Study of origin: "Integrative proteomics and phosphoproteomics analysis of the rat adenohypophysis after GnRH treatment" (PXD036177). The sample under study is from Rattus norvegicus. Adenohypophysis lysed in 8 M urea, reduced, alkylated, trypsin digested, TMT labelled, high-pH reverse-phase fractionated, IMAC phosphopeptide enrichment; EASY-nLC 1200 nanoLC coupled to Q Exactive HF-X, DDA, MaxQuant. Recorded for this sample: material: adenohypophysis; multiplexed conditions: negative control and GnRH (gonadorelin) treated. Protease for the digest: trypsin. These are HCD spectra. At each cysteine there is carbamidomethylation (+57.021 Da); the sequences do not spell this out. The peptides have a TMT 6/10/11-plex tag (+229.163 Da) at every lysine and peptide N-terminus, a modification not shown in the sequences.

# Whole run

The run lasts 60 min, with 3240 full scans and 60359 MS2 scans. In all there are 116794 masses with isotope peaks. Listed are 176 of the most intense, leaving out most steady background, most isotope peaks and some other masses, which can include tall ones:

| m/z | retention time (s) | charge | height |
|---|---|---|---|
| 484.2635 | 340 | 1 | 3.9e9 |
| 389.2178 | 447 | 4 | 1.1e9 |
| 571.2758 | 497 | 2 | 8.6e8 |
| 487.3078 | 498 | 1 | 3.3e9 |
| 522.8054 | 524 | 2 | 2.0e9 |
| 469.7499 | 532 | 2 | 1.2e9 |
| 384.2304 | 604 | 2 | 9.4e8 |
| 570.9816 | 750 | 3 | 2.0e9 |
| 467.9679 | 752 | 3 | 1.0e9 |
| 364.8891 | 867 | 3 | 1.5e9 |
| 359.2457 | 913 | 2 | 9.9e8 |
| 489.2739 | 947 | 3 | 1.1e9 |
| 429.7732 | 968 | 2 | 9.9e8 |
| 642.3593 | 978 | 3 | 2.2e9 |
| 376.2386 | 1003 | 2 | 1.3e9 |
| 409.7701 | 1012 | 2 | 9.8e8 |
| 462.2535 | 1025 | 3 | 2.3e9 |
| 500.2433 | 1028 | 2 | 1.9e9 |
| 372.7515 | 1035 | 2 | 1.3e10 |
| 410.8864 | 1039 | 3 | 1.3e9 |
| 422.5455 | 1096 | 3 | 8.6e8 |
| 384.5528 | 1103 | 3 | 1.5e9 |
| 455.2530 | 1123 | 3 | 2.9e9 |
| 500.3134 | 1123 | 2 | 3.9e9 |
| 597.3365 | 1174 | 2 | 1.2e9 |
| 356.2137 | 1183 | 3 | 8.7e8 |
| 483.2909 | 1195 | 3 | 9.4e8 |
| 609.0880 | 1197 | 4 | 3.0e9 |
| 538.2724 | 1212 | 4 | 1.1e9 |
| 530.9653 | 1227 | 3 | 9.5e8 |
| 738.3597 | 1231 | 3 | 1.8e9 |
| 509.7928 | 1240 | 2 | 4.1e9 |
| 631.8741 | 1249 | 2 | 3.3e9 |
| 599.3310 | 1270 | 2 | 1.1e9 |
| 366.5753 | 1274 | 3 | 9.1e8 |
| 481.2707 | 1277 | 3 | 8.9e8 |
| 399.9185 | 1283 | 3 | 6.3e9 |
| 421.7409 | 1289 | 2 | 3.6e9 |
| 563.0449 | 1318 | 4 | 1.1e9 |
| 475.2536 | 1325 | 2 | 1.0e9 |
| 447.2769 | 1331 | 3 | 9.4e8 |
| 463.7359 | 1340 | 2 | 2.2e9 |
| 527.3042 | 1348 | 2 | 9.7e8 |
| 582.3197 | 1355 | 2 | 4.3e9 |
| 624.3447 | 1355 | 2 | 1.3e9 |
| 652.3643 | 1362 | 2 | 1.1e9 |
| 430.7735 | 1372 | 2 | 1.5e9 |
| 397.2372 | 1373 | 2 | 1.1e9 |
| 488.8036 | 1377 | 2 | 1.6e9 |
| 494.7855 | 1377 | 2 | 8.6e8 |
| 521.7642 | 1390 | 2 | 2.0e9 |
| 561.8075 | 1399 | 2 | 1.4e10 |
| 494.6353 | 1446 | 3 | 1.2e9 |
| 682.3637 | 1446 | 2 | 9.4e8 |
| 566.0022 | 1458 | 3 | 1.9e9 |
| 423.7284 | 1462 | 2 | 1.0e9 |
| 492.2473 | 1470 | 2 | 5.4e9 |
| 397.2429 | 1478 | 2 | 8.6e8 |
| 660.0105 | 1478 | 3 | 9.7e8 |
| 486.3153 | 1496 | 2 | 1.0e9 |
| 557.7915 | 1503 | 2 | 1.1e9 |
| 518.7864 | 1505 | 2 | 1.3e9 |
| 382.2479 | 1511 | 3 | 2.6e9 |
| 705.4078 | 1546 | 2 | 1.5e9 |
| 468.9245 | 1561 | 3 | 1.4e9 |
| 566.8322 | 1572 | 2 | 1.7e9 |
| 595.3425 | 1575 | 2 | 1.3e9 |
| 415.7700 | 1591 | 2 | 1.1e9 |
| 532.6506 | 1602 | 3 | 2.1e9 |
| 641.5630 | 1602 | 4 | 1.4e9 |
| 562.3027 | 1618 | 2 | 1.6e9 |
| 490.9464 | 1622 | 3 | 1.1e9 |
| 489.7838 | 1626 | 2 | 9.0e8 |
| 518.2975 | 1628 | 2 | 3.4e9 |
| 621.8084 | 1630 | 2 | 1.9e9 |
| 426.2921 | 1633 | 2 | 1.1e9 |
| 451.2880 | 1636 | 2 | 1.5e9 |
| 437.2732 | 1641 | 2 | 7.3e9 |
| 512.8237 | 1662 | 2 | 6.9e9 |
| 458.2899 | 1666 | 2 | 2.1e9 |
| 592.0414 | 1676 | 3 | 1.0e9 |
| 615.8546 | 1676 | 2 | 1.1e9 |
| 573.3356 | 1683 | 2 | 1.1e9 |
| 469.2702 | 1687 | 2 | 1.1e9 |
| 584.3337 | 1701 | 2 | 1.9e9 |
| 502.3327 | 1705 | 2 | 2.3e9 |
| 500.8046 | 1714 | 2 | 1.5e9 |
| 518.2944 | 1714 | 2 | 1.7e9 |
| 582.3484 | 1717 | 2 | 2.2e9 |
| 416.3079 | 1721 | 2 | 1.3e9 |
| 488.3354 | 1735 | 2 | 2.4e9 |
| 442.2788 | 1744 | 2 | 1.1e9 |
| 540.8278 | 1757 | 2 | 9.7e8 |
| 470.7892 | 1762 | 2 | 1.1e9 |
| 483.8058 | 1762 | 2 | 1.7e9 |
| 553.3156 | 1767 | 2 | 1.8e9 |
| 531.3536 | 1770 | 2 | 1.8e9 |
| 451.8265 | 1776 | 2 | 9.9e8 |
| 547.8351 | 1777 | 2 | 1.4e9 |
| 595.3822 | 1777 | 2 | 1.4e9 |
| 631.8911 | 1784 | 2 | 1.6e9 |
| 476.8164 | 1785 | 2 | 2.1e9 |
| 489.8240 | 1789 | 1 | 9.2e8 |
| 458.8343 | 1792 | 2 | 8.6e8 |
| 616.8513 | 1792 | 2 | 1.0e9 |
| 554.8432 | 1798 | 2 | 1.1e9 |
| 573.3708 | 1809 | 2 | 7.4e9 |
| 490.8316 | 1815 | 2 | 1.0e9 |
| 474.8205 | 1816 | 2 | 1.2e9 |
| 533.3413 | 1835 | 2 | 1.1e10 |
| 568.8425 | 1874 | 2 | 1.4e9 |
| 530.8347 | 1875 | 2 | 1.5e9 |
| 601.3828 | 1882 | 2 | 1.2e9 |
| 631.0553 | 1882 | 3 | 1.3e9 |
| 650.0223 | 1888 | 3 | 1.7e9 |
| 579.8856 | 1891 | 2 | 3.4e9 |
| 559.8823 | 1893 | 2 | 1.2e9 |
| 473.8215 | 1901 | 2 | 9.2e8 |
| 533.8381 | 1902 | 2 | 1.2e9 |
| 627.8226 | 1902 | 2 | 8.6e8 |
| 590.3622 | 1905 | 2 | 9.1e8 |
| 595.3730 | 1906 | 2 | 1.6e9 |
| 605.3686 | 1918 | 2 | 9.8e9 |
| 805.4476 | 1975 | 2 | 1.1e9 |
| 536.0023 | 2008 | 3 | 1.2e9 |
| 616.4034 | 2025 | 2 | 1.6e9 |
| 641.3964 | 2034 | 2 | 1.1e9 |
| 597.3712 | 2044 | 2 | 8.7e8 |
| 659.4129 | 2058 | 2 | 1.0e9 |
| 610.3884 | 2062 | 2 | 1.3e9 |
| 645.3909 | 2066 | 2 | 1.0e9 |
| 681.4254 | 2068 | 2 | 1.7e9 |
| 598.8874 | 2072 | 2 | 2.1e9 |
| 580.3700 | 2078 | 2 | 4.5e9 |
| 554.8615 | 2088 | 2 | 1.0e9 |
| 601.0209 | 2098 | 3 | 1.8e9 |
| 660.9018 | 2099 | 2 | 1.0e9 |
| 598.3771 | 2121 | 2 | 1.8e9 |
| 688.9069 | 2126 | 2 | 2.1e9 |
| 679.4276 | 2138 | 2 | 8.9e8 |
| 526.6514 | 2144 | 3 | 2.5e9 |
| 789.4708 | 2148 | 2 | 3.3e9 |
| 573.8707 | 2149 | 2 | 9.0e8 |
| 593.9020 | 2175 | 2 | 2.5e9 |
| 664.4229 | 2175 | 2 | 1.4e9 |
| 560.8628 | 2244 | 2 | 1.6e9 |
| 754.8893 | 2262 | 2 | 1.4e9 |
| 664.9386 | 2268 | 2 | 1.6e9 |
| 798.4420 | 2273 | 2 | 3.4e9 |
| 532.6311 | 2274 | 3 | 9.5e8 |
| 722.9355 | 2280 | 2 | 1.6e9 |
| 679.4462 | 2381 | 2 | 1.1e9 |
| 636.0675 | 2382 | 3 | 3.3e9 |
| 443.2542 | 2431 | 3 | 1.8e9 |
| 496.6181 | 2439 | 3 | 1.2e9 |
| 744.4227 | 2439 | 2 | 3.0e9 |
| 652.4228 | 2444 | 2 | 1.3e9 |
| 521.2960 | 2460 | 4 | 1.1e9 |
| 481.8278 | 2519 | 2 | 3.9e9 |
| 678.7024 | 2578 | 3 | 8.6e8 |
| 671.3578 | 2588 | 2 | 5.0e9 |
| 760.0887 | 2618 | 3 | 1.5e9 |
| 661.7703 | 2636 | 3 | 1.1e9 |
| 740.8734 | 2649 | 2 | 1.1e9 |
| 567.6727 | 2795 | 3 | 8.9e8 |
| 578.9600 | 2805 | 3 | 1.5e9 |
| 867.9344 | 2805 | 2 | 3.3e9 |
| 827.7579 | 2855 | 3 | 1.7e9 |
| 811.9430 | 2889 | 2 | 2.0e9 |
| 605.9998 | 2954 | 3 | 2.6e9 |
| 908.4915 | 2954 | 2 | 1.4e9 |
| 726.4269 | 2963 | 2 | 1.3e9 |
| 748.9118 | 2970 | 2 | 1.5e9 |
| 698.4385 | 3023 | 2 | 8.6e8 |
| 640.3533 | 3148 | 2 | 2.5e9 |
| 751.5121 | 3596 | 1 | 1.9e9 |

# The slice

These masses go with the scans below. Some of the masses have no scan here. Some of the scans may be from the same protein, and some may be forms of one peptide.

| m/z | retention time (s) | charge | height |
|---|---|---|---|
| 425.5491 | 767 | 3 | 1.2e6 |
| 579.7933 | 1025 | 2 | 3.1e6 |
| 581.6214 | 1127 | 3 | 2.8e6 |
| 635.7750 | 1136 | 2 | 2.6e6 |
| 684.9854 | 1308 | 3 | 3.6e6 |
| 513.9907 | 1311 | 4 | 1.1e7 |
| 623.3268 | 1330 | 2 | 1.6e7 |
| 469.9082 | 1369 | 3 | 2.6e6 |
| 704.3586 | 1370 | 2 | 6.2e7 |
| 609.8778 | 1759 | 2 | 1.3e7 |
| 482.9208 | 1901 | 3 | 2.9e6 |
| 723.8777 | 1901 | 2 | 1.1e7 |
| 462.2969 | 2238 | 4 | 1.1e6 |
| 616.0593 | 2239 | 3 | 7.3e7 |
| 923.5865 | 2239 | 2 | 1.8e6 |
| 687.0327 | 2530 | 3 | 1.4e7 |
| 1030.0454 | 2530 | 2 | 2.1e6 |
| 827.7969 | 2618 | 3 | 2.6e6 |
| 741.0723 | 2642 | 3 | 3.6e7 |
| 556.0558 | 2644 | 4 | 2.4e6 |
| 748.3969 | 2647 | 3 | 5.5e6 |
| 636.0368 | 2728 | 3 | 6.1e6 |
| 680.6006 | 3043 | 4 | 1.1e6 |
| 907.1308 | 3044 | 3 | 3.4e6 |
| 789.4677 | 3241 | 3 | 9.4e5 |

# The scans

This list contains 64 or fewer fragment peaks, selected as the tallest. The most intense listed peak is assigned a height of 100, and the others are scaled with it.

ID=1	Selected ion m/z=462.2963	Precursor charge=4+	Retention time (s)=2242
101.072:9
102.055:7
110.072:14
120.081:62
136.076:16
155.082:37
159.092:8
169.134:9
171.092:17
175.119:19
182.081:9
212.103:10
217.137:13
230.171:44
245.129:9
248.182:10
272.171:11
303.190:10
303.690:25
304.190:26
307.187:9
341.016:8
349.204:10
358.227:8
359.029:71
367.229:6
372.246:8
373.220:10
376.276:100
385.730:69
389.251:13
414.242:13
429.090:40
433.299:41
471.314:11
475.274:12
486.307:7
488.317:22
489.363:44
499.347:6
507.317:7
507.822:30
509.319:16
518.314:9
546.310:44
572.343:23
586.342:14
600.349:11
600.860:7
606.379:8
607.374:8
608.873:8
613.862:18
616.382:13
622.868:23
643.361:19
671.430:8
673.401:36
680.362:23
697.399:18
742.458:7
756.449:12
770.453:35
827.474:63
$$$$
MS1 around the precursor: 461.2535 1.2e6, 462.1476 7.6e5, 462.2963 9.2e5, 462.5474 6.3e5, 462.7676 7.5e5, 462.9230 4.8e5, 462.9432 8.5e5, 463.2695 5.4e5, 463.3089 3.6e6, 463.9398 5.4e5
Best hit: KQLADETLLK
Confidence: 0.98
Protein: Lamin-B1 (Lmnb1, P70615)
Identified fragments: immonium Q = 101.072 | immonium E = 102.055 | cleaved tag = 230.171 | y1 = 376.276 | y2 = 489.363 | b5++ = 507.822 | b6++ = 572.343 | b7-H2O++ = 613.862 | b7++ = 622.868

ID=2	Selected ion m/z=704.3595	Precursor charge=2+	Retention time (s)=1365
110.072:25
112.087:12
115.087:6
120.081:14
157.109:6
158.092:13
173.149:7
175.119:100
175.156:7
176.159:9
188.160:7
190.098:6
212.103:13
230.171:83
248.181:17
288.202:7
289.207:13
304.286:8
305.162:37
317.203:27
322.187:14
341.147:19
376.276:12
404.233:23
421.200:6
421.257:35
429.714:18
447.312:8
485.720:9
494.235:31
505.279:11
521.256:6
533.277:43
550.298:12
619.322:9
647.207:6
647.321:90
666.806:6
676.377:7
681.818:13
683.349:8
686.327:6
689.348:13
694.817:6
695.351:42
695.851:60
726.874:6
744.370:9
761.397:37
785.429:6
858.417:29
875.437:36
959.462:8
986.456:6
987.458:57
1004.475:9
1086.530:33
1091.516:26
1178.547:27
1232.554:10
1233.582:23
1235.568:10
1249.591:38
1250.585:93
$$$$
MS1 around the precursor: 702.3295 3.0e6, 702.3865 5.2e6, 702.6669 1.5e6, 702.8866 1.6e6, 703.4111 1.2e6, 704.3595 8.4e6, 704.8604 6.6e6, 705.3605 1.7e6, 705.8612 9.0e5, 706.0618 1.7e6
Best hit: SSENPNEVFR
Confidence: 0.99
Protein: Ubiquitin carboxyl-terminal hydrolase (Usp5, A6ILL7)
Identified fragments: immonium R-NH3 = 112.087 | immonium F = 120.081 | y1-H2O = 157.109 | y1-NH3 = 158.092 | y1 = 175.119 | int NP = 212.103 | cleaved tag = 230.171 | a1 = 289.207 | y2-NH3 = 305.162 | b1 = 317.203 | y2 = 322.187 | int ENP = 341.147 | b2 = 404.233 | y3 = 421.257 | y7-NH3++ = 429.714 | y8-NH3++ = 494.235 | a3 = 505.279 | b3 = 533.277 | y4 = 550.298 | a4 = 619.322 | b4 = 647.321 | p-H2O++ = 695.351 | p-NH3++ = 695.851 | b5 = 744.370 | y6 = 761.397 | b6 = 858.417 | y7 = 875.437 | a7 = 959.462 | y8-H2O = 986.456 | b7 = 987.458 | y8 = 1004.475 | b8 = 1086.530 | y9 = 1091.516 | b9 = 1233.582

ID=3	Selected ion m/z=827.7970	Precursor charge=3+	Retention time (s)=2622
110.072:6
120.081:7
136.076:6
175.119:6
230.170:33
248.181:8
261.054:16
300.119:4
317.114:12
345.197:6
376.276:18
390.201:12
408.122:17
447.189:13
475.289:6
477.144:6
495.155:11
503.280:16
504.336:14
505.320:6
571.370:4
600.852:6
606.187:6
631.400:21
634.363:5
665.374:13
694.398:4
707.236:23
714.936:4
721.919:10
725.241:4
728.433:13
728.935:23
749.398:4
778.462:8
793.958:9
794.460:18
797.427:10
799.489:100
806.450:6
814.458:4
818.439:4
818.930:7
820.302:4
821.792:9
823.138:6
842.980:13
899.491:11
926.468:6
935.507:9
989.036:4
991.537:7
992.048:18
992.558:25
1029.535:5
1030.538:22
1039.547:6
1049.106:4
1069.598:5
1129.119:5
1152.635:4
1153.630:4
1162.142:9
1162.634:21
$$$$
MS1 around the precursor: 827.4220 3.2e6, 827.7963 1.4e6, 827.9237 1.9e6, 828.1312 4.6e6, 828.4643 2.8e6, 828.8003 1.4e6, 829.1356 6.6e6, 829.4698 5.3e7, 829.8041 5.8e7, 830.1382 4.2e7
Best hit: DAALNKEELLEYEEK
Confidence: 0.99
Protein: Ubiquitin carboxyl-terminal hydrolase (Usp5, A6ILL7)
Identified fragments: immonium Y = 136.076 | cleaved tag = 230.170 | b1 = 345.197 | y1 = 376.276 | y2 = 505.320 | b7++ = 600.852 | y3 = 634.363 | b8++ = 665.374 | b9++ = 721.919 | b10++ = 778.462 | y4 = 797.427 | p-H2O+++ = 821.792 | b11++ = 842.980 | y5 = 926.468 | b13++ = 989.036 | y6 = 1039.547 | y7 = 1152.635 | y7 isotope = 1153.630

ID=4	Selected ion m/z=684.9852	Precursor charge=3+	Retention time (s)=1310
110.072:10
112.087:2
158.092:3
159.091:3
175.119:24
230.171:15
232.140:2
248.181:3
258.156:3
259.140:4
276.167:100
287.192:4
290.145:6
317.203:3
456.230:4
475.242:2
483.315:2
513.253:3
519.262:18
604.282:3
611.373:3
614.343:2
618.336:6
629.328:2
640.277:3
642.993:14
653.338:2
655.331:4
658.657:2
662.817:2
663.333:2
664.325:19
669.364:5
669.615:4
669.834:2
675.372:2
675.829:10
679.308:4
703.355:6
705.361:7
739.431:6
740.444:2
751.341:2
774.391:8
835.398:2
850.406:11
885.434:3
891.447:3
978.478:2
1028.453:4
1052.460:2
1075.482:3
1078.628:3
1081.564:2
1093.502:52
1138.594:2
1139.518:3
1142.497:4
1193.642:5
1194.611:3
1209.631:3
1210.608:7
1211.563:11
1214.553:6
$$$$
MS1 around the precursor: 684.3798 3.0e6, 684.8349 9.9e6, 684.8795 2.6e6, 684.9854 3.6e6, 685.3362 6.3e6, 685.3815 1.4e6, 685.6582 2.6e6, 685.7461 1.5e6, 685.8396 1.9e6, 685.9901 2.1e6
Best hit: YFDGSGGN[Deamidated]NHAVEHYR
Confidence: 0.85
Protein: Ubiquitin carboxyl-terminal hydrolase (Usp5, A6ILL7)
Identified fragments: immonium H = 110.072 | immonium R-NH3 = 112.087 | y1-NH3 = 158.092 | y1 = 175.119 | cleaved tag = 230.171 | y7++ = 456.230 | y3 = 475.242 | y8++ = 513.253 | y4 = 604.282 | b10++ = 640.277 | b3 = 655.331 | p-NH3+++ = 679.308 | y5 = 703.355 | y6 = 774.391 | b8 = 1028.453 | b9 = 1142.497

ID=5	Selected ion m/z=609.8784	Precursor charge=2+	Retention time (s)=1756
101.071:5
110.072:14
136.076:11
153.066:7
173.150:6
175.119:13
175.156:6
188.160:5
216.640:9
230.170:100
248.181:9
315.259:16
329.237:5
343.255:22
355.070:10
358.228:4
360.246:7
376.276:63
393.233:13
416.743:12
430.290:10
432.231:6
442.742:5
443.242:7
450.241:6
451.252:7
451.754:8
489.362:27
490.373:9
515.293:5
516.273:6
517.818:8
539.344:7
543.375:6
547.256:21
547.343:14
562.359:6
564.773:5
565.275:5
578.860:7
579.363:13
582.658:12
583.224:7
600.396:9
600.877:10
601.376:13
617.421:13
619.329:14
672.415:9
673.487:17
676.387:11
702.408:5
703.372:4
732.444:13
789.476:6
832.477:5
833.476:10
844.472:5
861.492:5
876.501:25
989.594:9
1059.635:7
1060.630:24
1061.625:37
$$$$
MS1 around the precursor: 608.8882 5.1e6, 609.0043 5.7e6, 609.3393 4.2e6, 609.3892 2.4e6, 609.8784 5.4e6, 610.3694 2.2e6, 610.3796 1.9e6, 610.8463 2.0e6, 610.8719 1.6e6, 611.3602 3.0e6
Best hit: ISIEGNK
Confidence: 0.90
Protein: Protein IWS1 homolog (RGD1304762, A6J2Q0)
Identified fragments: cleaved tag = 230.170 | a1 = 315.259 | b1 = 343.255 | y1 = 376.276 | b2 = 430.290 | b3 = 543.375 | y3 = 547.343 | p-H2O++ = 600.877 | p-H2O++ isotope = 601.376 | b4 = 672.415 | y4 = 676.387 | y5 = 789.476 | y6 = 876.501

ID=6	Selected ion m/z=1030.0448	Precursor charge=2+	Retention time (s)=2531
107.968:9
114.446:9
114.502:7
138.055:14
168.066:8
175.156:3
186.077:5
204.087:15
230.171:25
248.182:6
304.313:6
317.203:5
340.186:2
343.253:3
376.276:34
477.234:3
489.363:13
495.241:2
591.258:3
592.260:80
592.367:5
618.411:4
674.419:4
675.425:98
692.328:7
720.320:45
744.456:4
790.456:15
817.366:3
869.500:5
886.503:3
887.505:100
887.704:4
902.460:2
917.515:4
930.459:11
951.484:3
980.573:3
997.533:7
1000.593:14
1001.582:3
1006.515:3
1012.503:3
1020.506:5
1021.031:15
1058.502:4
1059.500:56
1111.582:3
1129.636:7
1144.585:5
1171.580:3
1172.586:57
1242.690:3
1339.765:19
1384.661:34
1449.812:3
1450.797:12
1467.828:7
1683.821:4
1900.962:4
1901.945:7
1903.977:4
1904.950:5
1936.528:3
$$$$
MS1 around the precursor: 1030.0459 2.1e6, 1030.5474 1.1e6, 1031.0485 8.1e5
Best hit: SCDQPLEIPN[Deamidated]GEIK
Confidence: 0.99
Protein: Complement factor H (Cfh, Q91YB6)
Identified fragments: cleaved tag = 230.171 | b1 = 317.203 | int PLE = 340.186 | y1 = 376.276 | b2 = 477.234 | y2 = 489.363 | b3 = 592.260 | y4 = 675.425 | a4 = 692.328 | b4 = 720.320 | y5 = 790.456 | b5 = 817.366 | y6-H2O = 869.500 | y6 = 887.505 | a6 = 902.460 | b6 = 930.459 | y7 = 1000.593 | p-H2O++ = 1021.031 | b7 = 1059.500 | y8 = 1129.636 | a8 = 1144.585 | b8 = 1172.586 | y10 = 1339.765 | b10 = 1384.661 | y11-H2O = 1449.812 | y11-NH3 = 1450.797 | y11 = 1467.828 | b13 = 1683.821

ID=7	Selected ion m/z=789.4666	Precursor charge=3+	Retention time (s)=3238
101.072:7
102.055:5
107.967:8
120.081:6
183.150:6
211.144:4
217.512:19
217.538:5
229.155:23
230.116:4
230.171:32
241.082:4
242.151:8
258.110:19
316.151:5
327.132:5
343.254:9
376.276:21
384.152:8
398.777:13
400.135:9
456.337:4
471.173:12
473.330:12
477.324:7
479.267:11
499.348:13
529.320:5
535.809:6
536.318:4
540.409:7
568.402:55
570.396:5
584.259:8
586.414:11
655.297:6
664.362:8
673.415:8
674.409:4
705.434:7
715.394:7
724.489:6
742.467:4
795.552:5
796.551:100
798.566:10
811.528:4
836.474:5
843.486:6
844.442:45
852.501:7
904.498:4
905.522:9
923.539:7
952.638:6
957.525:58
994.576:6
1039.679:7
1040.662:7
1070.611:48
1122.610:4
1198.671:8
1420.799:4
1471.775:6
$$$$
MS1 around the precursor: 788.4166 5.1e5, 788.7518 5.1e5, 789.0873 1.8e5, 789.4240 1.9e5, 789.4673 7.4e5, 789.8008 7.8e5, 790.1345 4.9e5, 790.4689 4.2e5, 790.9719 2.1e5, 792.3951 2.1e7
Best hit: IGEWELIQESGVPLKPL
Confidence: 0.99
Protein: Ubiquitin carboxyl-terminal hydrolase (Usp5, A6ILL7)
Identified fragments: immonium Q = 101.072 | immonium E = 102.055 | y2-H2O = 211.144 | y2 = 229.155 | int QE-CO = 230.116 | cleaved tag = 230.171 | int IQ = 242.151 | int QE = 258.110 | b1 = 343.254 | y5++ = 398.777 | b3 = 529.320 | y3-H2O = 568.402 | y3 = 586.414 | y11++ = 705.434 | b4 = 715.394 | y5 = 796.551 | b5 = 844.442 | y7 = 952.638 | b6 = 957.525 | y8 = 1039.679 | b7 = 1070.611 | b8 = 1198.671 | b11 = 1471.775

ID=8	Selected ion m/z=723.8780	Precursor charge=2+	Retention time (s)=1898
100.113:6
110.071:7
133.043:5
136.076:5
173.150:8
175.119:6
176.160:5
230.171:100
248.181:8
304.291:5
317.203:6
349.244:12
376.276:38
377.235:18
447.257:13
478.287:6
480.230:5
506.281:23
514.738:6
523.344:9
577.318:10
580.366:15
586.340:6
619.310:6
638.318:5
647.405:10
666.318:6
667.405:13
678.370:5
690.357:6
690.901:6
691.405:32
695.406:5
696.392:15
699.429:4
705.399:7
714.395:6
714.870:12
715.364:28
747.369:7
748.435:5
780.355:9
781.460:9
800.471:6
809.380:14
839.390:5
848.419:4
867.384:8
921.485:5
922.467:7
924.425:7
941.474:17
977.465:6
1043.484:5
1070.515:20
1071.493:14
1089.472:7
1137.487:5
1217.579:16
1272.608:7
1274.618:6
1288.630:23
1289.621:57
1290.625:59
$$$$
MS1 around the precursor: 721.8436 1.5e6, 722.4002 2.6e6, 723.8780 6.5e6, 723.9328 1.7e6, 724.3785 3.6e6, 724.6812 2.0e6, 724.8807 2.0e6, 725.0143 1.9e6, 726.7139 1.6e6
Best hit: FECNSGFK
Confidence: 0.99
Protein: Complement factor H (Cfh, Q91YB6)
Identified fragments: immonium C(cam) = 133.043 | cleaved tag = 230.171 | a1 = 349.244 | y1 = 376.276 | b1 = 377.235 | a2 = 478.287 | b2 = 506.281 | y2 = 523.344 | y3 = 580.366 | a3 = 638.318 | b3 = 666.318 | y4 = 667.405 | p-H2O++ = 714.870 | p-NH3++ = 715.364 | b4 = 780.355 | a5 = 839.390 | b5 = 867.384 | y6 = 941.474 | y7 = 1070.515

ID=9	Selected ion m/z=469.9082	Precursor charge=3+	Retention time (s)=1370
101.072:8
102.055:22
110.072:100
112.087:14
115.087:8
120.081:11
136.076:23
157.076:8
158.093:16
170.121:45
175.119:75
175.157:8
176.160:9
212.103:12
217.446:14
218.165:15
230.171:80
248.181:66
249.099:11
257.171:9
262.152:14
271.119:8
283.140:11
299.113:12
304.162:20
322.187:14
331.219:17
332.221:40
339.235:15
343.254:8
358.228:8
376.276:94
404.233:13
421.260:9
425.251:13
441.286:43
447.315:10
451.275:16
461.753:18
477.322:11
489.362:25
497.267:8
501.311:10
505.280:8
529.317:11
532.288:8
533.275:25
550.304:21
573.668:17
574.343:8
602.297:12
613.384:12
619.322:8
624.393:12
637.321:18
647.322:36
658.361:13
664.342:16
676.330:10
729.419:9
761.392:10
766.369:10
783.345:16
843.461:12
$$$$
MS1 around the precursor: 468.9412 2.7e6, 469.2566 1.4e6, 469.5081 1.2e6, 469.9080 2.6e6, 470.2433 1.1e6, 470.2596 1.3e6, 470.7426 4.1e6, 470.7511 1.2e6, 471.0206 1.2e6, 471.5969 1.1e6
Same neutral mass as scan 2, at another charge and at about the same time. The peaks in common include that scan's b2, b3, b4, y1, y2, y3, y4 and y6.
Best hit: SSENPNEVFR
Confidence: 0.99
Protein: Ubiquitin carboxyl-terminal hydrolase (Usp5, A6ILL7)
Identified fragments: immonium E = 102.055 | immonium R-NH3 = 112.087 | immonium F = 120.081 | y1-NH3 = 158.093 | y1 = 175.119 | cleaved tag = 230.171 | y2 = 322.187 | b2 = 404.233 | y3 = 421.260 | a3 = 505.280 | y4-H2O = 532.288 | b3 = 533.275 | y4 = 550.304 | a4 = 619.322 | b4 = 647.322 | y5 = 664.342 | y6 = 761.392

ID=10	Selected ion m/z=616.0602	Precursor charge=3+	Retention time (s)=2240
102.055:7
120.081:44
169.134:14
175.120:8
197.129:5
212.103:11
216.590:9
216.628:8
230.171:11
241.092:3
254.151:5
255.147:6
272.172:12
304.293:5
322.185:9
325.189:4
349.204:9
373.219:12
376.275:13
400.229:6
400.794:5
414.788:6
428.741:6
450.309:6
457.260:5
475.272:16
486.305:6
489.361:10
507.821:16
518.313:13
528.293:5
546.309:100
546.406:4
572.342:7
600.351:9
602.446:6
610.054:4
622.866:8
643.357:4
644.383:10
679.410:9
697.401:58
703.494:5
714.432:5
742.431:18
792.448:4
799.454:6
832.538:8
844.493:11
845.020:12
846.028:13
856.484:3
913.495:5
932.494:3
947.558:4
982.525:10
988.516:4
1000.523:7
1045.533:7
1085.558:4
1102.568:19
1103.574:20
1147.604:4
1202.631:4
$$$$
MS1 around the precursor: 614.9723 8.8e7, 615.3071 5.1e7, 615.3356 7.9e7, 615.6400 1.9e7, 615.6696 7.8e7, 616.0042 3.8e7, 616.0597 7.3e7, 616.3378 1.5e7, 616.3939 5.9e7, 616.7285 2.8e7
Same neutral mass as scan 1, in a different charge state and at about the same time. Recurring here: that scan's b5++, b6++, b7++, y1 and y2.
Best hit: KQLADETLLK
Confidence: 0.90
Protein: Lamin-B1 (Lmnb1, P70615)
Identified fragments: immonium E = 102.055 | cleaved tag = 230.171 | y1 = 376.275 | b3++ = 414.788 | b4++ = 450.309 | y2 = 489.361 | b5++ = 507.821 | b6++ = 572.342 | y3 = 602.446 | p-H2O+++ = 610.054 | b7++ = 622.866 | b8++ = 679.410 | y4 = 703.494 | y5 = 832.538 | y6 = 947.558
Likely interfering peptide: GSTAPVGGGSFPNITPR (3+), giving y1 = 175.120 | y2 = 272.172 | y3 = 373.219 | b3 = 475.272 | y4 = 486.305 | b4 = 546.309 | y5 = 600.351 | y6 = 697.401 | b6 = 742.431 | b7 = 799.454 | b9 = 913.495 | y9 = 988.516 | b10 = 1000.523 | y11 = 1102.568 | b11 = 1147.604

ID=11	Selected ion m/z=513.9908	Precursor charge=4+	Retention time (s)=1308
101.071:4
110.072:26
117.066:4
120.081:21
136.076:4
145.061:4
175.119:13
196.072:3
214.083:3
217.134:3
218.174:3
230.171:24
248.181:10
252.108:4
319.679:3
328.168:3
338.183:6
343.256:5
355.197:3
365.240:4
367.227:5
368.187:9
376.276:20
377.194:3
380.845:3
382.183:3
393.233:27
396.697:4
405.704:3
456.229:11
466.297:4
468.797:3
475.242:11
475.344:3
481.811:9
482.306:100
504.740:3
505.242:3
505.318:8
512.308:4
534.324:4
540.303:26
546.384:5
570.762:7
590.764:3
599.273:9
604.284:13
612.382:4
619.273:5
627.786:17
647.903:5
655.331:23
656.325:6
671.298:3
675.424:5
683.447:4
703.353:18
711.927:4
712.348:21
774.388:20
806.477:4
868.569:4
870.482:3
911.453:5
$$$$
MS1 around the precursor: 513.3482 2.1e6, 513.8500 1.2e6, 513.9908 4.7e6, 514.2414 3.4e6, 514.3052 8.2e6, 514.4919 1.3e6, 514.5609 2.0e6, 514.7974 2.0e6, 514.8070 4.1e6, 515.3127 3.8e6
Same neutral mass as scan 4, in a different charge state and at about the same time. A modification may sit on another residue here, which would move the fragments between the two sites. Shared peaks include that scan's b3, y1, y3, y4, y5, y6 and y7++.
Best hit: YFDGSGGNN[Deamidated]HAVEHYR
Confidence: 0.50
Competing matches: YFDGSGGN[Deamidated]NHAVEHYR [0.45]
Too few site-determining ions to place the modification firmly.
Protein: Ubiquitin carboxyl-terminal hydrolase (Usp5, A6ILL7)
Identified fragments, assuming the first: immonium H = 110.072 | int GS-CO = 117.066 | immonium F = 120.081 | immonium Y = 136.076 | int GS = 145.061 | y1 = 175.119 | cleaved tag = 230.171 | y2 = 338.183 | a1 = 365.240 | y9+++ = 380.845 | b1 = 393.233 | y7++ = 456.229 | y3 = 475.242 | y8-H2O++ = 504.740 | y8-H2O++ isotope = 505.242 | a2 = 512.308 | b2 = 540.303 | y9++ = 570.762 | y10-NH3++ = 590.764 | y10++ = 599.273 | y4 = 604.284 | y11-NH3++ = 619.273 | y11++ = 627.786 | b3 = 655.331 | y12++ = 671.298 | y5 = 703.353 | b4 = 712.348 | y6 = 774.388 | y7 = 911.453

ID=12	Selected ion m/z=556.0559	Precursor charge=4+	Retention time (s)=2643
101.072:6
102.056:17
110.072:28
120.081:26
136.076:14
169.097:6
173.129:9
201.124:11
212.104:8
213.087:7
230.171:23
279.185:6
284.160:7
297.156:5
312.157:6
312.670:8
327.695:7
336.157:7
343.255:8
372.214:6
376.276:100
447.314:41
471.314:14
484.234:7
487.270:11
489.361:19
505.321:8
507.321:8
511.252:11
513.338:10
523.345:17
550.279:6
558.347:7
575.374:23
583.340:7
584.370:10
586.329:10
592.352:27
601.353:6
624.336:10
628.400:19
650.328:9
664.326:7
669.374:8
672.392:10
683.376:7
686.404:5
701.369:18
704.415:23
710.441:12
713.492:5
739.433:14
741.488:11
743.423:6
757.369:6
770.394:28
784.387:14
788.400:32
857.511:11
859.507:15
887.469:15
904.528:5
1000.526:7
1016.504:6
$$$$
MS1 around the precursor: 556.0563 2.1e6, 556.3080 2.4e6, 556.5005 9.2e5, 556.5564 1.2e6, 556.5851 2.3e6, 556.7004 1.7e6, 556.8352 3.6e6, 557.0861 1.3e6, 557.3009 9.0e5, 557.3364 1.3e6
Best hit: LQDDSVETVTSIEQAK
Confidence: 0.99
Protein: Protein farnesyltransferase subunit beta (Fntb, Q02293)
Identified fragments: immonium Q = 101.072 | immonium E = 102.056 | cleaved tag = 230.171 | b1 = 343.255 | y1 = 376.276 | y2 = 447.314 | b2 = 471.314 | a3 = 558.347 | y3 = 575.374 | y4-H2O = 686.404 | b4 = 701.369 | y4 = 704.415 | b5-H2O = 770.394 | b5 = 788.400 | b6 = 887.469 | y6 = 904.528 | b7 = 1016.504

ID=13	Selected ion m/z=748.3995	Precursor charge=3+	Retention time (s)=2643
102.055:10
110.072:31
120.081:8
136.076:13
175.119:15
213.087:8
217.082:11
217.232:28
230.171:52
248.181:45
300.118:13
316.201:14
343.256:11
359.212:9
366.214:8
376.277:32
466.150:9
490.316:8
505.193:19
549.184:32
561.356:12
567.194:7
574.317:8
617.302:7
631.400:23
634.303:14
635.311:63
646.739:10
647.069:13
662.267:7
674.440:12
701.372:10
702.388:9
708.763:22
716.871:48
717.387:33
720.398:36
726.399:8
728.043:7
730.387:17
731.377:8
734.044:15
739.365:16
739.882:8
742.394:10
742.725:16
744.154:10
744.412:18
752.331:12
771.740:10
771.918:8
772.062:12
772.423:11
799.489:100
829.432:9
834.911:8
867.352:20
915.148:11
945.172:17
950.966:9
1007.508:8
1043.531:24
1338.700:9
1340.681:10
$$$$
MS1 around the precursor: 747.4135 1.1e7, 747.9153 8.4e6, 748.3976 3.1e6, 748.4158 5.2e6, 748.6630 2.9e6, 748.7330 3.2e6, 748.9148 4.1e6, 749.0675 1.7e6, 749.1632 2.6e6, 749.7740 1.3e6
Best hit: LQDDSVETVTSIEQAK and a sodium ion in place of a proton (+21.982 Da), position not fixed by the fragments
Confidence: 0.25
Protein: Protein farnesyltransferase subunit beta (Fntb, Q02293), if the peptide is right
Identified fragments: immonium E = 102.055 | cleaved tag = 230.171 | b1 = 343.256 | y1 = 376.277 | b4 = 701.372 | y4 = 726.399 | p-H2O+++ = 742.394 | p-NH3+++ = 742.725 | y12++ = 771.918 | y12++ isotope = 772.423 | y13++ = 829.432

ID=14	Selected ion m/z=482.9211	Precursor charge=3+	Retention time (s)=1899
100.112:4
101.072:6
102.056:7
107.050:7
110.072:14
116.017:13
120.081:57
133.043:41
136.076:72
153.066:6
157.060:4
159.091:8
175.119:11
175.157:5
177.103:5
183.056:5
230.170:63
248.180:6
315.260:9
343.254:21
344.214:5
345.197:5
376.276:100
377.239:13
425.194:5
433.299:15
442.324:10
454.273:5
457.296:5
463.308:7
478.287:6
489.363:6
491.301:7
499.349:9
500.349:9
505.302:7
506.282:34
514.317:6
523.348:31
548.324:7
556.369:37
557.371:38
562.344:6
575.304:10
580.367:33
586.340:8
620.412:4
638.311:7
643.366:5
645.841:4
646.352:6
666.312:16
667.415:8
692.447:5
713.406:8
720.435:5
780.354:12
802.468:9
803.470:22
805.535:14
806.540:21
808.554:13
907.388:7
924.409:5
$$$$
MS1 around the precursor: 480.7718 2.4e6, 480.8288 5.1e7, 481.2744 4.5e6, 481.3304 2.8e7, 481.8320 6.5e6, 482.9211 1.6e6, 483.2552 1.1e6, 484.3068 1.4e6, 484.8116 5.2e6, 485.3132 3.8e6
Same neutral mass as scan 8, in a different charge state and at about the same time. Shared peaks include that scan's b1, b2, b3, b4, y1, y2 and y3.
Best hit: FECNSGFK
Confidence: 0.99
Protein: Complement factor H (Cfh, Q91YB6)
Identified fragments: immonium E = 102.056 | immonium F = 120.081 | immonium C(cam) = 133.043 | cleaved tag = 230.170 | y1 = 376.276 | b1 = 377.239 | a2 = 478.287 | b2 = 506.282 | y2 = 523.348 | y3 = 580.367 | a3 = 638.311 | b3 = 666.312 | b4 = 780.354 | b6-NH3 = 907.388 | b6 = 924.409

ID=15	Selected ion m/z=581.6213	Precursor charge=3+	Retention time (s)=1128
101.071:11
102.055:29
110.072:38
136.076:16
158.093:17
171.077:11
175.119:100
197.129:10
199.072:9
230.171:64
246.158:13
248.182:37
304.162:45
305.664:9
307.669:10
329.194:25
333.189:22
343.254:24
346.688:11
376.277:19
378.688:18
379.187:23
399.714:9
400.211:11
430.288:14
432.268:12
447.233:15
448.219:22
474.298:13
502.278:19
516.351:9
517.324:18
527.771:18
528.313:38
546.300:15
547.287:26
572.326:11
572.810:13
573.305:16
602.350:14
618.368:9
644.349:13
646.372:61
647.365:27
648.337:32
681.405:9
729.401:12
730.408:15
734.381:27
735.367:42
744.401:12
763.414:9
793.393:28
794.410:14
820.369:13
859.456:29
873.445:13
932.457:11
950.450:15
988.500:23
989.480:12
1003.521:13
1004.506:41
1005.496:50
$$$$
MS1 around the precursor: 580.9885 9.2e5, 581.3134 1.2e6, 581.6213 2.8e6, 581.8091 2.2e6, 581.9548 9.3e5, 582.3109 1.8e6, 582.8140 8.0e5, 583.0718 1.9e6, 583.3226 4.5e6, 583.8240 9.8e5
Best hit: LSSEM[Oxidation]NTSTVN[Deamidated]SAR
Confidence: 0.95
Protein: Lamin-B1 (Lmnb1, P70615)
Identified fragments: immonium E = 102.055 | y1-NH3 = 158.093 | y1 = 175.119 | cleaved tag = 230.171 | y2 = 246.158 | y3 = 333.189 | b1 = 343.254 | b2 = 430.288 | y4 = 448.219 | b3 = 517.324 | y5 = 547.287 | a4 = 618.368 | b4 = 646.372 | y6 = 648.337 | b5-CH4SO = 729.401 | y7 = 735.367 | b5 = 793.393 | y9-H2O = 932.457 | y9 = 950.450

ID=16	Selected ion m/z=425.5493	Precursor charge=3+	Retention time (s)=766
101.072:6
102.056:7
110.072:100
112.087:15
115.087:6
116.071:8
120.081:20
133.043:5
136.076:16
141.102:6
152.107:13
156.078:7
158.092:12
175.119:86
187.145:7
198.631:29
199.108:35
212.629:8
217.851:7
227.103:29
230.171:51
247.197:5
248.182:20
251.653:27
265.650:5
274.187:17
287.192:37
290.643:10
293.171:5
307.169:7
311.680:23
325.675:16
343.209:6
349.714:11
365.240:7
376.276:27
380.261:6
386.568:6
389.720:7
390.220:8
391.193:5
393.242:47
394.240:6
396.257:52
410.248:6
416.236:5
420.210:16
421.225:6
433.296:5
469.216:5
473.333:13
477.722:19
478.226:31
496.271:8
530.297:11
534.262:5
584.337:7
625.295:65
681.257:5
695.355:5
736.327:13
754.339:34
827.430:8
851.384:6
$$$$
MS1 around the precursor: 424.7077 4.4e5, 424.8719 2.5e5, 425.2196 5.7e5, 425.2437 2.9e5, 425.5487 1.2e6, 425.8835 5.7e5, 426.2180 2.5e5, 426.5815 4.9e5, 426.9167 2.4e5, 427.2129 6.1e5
Best hit: GHPEFSTN[Deamidated]R
Confidence: 0.99
Protein: Ubiquitin carboxyl-terminal hydrolase (Usp5, A6ILL7)
Identified fragments: immonium E = 102.056 | immonium H = 110.072 | immonium R-NH3 = 112.087 | immonium F = 120.081 | y1-NH3 = 158.092 | y1 = 175.119 | int PE-CO = 199.108 | b2++ = 212.629 | int PE = 227.103 | cleaved tag = 230.171 | b1 = 287.192 | b4++ = 325.675 | y3 = 391.193 | a2 = 396.257 | y4 = 478.226 | y5 = 625.295 | y6-H2O = 736.327 | y6 = 754.339 | y7 = 851.384

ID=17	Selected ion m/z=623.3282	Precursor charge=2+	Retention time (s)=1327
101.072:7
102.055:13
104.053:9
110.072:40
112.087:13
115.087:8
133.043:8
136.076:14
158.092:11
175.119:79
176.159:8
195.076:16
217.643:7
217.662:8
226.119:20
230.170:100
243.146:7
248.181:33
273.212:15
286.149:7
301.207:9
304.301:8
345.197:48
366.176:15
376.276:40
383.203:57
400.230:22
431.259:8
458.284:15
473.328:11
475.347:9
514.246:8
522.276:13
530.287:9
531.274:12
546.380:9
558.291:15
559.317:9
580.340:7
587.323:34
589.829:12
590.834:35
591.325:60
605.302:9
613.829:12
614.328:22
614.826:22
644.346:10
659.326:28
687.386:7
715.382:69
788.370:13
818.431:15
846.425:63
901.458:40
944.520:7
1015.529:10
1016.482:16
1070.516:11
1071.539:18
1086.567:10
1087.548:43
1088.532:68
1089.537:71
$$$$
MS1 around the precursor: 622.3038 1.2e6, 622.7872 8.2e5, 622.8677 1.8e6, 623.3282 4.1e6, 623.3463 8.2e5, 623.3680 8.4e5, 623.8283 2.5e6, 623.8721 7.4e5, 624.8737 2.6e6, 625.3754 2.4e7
Best hit: DLEQMPQR
Confidence: 0.99
Protein: Protein IWS1 homolog (RGD1304762, A6J2Q0)
Identified fragments: immonium Q = 101.072 | immonium E = 102.055 | immonium M = 104.053 | immonium R-NH3 = 112.087 | y1-NH3 = 158.092 | y1 = 175.119 | cleaved tag = 230.170 | y2-NH3 = 286.149 | b1 = 345.197 | y3-NH3 = 383.203 | y3 = 400.230 | b2 = 458.284 | y4-NH3 = 514.246 | y4 = 531.274 | b3 = 587.323 | p-H2O++ = 614.328 | p-H2O++ isotope = 614.826 | y5 = 659.326 | a4 = 687.386 | b4 = 715.382 | y6 = 788.370 | a5 = 818.431 | b5 = 846.425 | y7 = 901.458 | b7 = 1071.539

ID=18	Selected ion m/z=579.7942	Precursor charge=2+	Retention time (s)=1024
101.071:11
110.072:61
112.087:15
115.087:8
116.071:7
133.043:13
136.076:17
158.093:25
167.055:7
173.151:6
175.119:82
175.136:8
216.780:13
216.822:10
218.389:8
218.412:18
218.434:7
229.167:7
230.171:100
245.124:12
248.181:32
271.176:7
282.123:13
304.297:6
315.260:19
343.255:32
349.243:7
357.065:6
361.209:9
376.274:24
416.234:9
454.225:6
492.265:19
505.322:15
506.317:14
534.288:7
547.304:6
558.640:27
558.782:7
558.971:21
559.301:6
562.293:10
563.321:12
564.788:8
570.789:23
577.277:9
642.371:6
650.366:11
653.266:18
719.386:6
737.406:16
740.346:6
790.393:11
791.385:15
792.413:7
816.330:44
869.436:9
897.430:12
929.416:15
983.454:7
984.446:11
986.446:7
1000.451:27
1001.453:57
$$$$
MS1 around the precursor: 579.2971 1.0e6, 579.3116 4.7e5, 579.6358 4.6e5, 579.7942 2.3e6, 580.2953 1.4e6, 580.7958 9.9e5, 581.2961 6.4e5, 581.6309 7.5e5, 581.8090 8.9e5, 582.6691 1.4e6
Best hit: LYGSSCSR
Confidence: 0.99
Protein: RNA uridylyltransferase (Tut7, A0A8I6GE00)
Identified fragments: immonium R-NH3 = 112.087 | immonium C(cam) = 133.043 | immonium Y = 136.076 | y1-NH3 = 158.093 | y1 = 175.119 | cleaved tag = 230.171 | y2-NH3 = 245.124 | a1 = 315.260 | b1 = 343.255 | b2 = 506.317 | p-H2O++ = 570.789 | b4 = 650.366 | y6 = 653.266 | b5-H2O = 719.386 | b5 = 737.406 | y7 = 816.330 | a6 = 869.436 | b6 = 897.430 | b7 = 984.446

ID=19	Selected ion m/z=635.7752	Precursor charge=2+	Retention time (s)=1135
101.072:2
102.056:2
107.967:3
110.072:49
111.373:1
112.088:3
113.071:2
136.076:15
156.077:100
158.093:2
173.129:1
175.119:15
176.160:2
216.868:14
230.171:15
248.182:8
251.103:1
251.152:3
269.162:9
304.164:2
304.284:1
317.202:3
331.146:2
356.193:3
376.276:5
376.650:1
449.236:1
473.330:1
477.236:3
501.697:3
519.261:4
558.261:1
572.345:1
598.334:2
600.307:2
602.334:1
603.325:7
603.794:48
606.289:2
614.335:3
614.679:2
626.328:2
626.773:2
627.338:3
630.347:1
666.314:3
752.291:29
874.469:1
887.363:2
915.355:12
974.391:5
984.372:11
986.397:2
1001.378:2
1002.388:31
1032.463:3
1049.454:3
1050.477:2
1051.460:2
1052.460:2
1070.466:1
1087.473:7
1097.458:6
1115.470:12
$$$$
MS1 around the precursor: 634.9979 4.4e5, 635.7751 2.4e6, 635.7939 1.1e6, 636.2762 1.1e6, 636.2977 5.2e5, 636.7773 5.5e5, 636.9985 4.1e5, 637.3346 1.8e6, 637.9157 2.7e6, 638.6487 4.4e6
Best hit: SCCDYSLH
Confidence: 0.99
Protein: Dihydropyrimidinase-related protein 2 (Dpysl2, P47942) (or a close relative)
Identified fragments: immonium H = 110.072 | immonium Y = 136.076 | y1 = 156.077 | cleaved tag = 230.171 | int YS = 251.103 | y2-H2O = 251.152 | y2 = 269.162 | b1 = 317.202 | y3 = 356.193 | a2 = 449.236 | b2 = 477.236 | y4 = 519.261 | p-H2O++ = 626.773 | b4 = 752.291 | a5 = 887.363 | b5 = 915.355 | a6 = 974.391 | b6-H2O = 984.372 | b6 = 1002.388 | a7 = 1087.473 | b7-H2O = 1097.458 | b7 = 1115.470

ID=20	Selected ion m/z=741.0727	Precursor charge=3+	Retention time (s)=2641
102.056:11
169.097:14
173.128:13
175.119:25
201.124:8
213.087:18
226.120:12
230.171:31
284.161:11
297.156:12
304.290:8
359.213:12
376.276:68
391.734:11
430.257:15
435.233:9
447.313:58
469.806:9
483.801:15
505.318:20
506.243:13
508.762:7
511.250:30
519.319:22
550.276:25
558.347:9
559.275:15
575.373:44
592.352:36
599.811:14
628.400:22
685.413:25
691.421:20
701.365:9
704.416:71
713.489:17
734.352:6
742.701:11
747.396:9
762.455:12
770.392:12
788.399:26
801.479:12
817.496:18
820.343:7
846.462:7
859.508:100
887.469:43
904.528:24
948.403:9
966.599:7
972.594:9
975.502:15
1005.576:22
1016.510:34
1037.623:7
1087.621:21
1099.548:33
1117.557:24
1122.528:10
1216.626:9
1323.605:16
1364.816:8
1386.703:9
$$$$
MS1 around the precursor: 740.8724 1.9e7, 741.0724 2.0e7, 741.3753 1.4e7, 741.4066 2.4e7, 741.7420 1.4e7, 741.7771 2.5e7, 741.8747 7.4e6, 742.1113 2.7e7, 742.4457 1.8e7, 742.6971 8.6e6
Same neutral mass as scan 12, at another charge and at about the same time. Shared peaks include that scan's b5, b6, b7, y1, y2, y3, y4 and y6.
Best hit: LQDDSVETVTSIEQAK
Confidence: 0.99
Protein: Protein farnesyltransferase subunit beta (Fntb, Q02293)
Identified fragments: immonium E = 102.056 | int TV-CO = 173.128 | int TV = 201.124 | cleaved tag = 230.171 | y1 = 376.276 | y2 = 447.313 | a3 = 558.347 | y3 = 575.373 | b4 = 701.365 | y4 = 704.416 | b5-H2O = 770.392 | b5 = 788.399 | y5 = 817.496 | b6 = 887.469 | y6 = 904.528 | y7 = 1005.576 | b7 = 1016.510 | y8-NH3 = 1087.621 | b8-H2O = 1099.548 | b8 = 1117.557 | b9 = 1216.626 | b11-H2O = 1386.703
Likely interfering peptide: EGMSIVEAMER (2+), giving y1 = 175.119 | y4 = 506.243 | y6 = 734.352 | b5 = 747.396 | b6 = 846.462 | b7 = 975.502 | y10 = 1122.528

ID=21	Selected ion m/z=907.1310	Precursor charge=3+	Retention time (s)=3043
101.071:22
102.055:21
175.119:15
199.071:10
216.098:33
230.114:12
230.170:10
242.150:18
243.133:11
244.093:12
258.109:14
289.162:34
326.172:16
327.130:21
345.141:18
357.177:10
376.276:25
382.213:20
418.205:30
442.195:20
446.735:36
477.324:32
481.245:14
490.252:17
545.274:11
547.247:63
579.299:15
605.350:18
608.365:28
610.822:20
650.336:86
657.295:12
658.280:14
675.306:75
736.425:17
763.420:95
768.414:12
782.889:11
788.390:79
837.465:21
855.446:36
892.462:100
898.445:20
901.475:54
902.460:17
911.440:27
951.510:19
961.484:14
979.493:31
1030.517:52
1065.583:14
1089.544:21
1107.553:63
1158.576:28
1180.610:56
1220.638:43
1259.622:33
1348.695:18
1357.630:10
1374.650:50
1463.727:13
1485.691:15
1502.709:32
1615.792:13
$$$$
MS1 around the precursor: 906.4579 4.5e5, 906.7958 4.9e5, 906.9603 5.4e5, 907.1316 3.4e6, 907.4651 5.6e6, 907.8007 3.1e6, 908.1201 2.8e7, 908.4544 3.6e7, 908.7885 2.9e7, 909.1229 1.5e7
Best hit: IFDYSPLDPTQDFNTQMTK
Confidence: 0.99
Protein: Ubiquitin carboxyl-terminal hydrolase (Usp13, A0ABK0M4U5)
Identified fragments: immonium Q = 101.071 | cleaved tag = 230.170 | y1 = 376.276 | y2 = 477.324 | b3 = 605.350 | y3 = 608.365 | y4 = 736.425 | b4 = 768.414 | y5 = 837.465 | b5 = 855.446 | y6 = 951.510 | b7 = 1065.583 | b8 = 1180.610
Likely interfering peptide: DFSALESQLQDTQELLQEENR (3+), giving y1 = 175.119 | y2 = 289.162 | y3 = 418.205 | y4 = 547.247 | b3 = 579.299 | b4 = 650.336 | y5 = 675.306 | b5 = 763.420 | y6 = 788.390 | b6 = 892.462 | y7 = 901.475 | b7 = 979.493 | y8 = 1030.517 | b8 = 1107.553 | y9 = 1158.576 | b9 = 1220.638 | y10 = 1259.622 | b10 = 1348.695 | y11 = 1374.650 | b11 = 1463.727 | y12 = 1502.709 | y13 = 1615.792

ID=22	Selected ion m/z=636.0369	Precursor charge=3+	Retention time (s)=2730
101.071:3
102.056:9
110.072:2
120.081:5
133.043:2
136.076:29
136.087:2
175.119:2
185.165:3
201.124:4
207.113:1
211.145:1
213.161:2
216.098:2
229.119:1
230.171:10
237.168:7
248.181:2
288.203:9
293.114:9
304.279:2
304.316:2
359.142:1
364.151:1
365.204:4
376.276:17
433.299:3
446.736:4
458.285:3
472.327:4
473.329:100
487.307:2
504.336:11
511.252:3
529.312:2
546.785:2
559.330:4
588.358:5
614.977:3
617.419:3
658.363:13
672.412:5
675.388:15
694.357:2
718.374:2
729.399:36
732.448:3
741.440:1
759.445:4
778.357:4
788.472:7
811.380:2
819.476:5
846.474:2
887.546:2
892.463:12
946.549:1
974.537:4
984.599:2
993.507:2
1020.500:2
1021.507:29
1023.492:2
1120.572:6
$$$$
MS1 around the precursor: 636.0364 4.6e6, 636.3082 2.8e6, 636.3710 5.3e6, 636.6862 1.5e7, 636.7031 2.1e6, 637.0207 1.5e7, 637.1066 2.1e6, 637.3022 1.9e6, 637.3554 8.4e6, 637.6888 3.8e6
Best hit: IESLSSQLSN[Deamidated]LQK
Confidence: 0.90
Protein: Lamin-B1 (Lmnb1, P70615)
Identified fragments: immonium Q = 101.071 | immonium E = 102.056 | cleaved tag = 230.171 | y1 = 376.276 | y2-NH3 = 487.307 | y2 = 504.336 | b3 = 559.330 | y3 = 617.419 | b4 = 672.412 | y4 = 732.448 | b5-H2O = 741.440 | b5 = 759.445 | y5 = 819.476 | b6 = 846.474 | b7 = 974.537

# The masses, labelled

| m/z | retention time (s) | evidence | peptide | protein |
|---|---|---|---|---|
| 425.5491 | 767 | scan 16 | GHPEFSTN[Deamidated]R | Usp5 |
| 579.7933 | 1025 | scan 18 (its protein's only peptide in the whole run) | LYGSSCSR | Tut7 (rests on one peptide) |
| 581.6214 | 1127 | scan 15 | LSSEM[Oxidation]NTSTVN[Deamidated]SAR | Lmnb1 |
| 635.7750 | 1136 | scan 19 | SCCDYSLH | Dpysl2 (or a close relative) |
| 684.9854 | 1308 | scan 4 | YFDGSGGN[Deamidated]NHAVEHYR | Usp5 |
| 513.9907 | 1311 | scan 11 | YFDGSGGNN[Deamidated]HAVEHYR (site uncertain) | Usp5 |
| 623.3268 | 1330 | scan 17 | DLEQMPQR | Protein IWS1 homolog (A6J2Q0) |
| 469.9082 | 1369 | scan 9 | SSENPNEVFR | Usp5 |
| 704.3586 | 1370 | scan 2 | SSENPNEVFR | Usp5 |
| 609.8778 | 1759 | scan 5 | ISIEGNK | Protein IWS1 homolog (A6J2Q0) |
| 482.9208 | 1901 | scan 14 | FECNSGFK | Cfh |
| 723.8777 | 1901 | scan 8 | FECNSGFK | Cfh |
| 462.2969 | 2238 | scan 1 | KQLADETLLK | Lmnb1 |
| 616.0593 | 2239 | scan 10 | KQLADETLLK | Lmnb1 |
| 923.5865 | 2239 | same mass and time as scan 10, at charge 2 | KQLADETLLK | Lmnb1 |
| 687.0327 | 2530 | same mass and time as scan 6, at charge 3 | SCDQPLEIPN[Deamidated]GEIK | Cfh |
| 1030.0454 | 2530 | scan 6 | SCDQPLEIPN[Deamidated]GEIK | Cfh |
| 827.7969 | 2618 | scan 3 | DAALNKEELLEYEEK | Usp5 |
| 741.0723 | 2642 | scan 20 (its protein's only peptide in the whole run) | LQDDSVETVTSIEQAK | Fntb (rests on one peptide) |
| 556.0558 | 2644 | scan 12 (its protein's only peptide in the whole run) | LQDDSVETVTSIEQAK | Fntb (rests on one peptide) |
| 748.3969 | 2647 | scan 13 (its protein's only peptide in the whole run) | LQDDSVETVTSIEQAK with a sodium ion in place of a proton (+21.982 Da); the site is not settled (only a guess) | Fntb, if the peptide is right (rests on one peptide) |
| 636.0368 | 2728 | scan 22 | IESLSSQLSN[Deamidated]LQK | Lmnb1 |
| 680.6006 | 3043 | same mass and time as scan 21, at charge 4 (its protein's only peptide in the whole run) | IFDYSPLDPTQDFNTQMTK | Usp13 (rests on one peptide) |
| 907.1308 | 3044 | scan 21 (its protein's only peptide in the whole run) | IFDYSPLDPTQDFNTQMTK | Usp13 (rests on one peptide) |
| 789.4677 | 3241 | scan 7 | IGEWELIQESGVPLKPL | Usp5 |

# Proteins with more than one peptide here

- Scans 1, 10, 15 and 22: 3 peptides of Lamin-B1 (Lmnb1, P70615). These scans cover residues 182-191, 277-290 and 300-312 of its 587 residues.
- Scans 2, 3, 4, 7, 9, 11 and 16: 5 peptides of Ubiquitin carboxyl-terminal hydrolase (Usp5, A6ILL7). These scans cover residues 223-238, 304-320, 424-432, 453-462 and 494-508 of its 858 residues.
- Scans 5 and 17: 2 peptides of Protein IWS1 homolog (RGD1304762, A6J2Q0). These scans cover residues 186-193 and 288-294 of its 297 residues.
- Scans 6, 8 and 14: 2 peptides of Complement factor H (Cfh, Q91YB6). These scans cover residues 176-183 and 628-641 of its 1236 residues.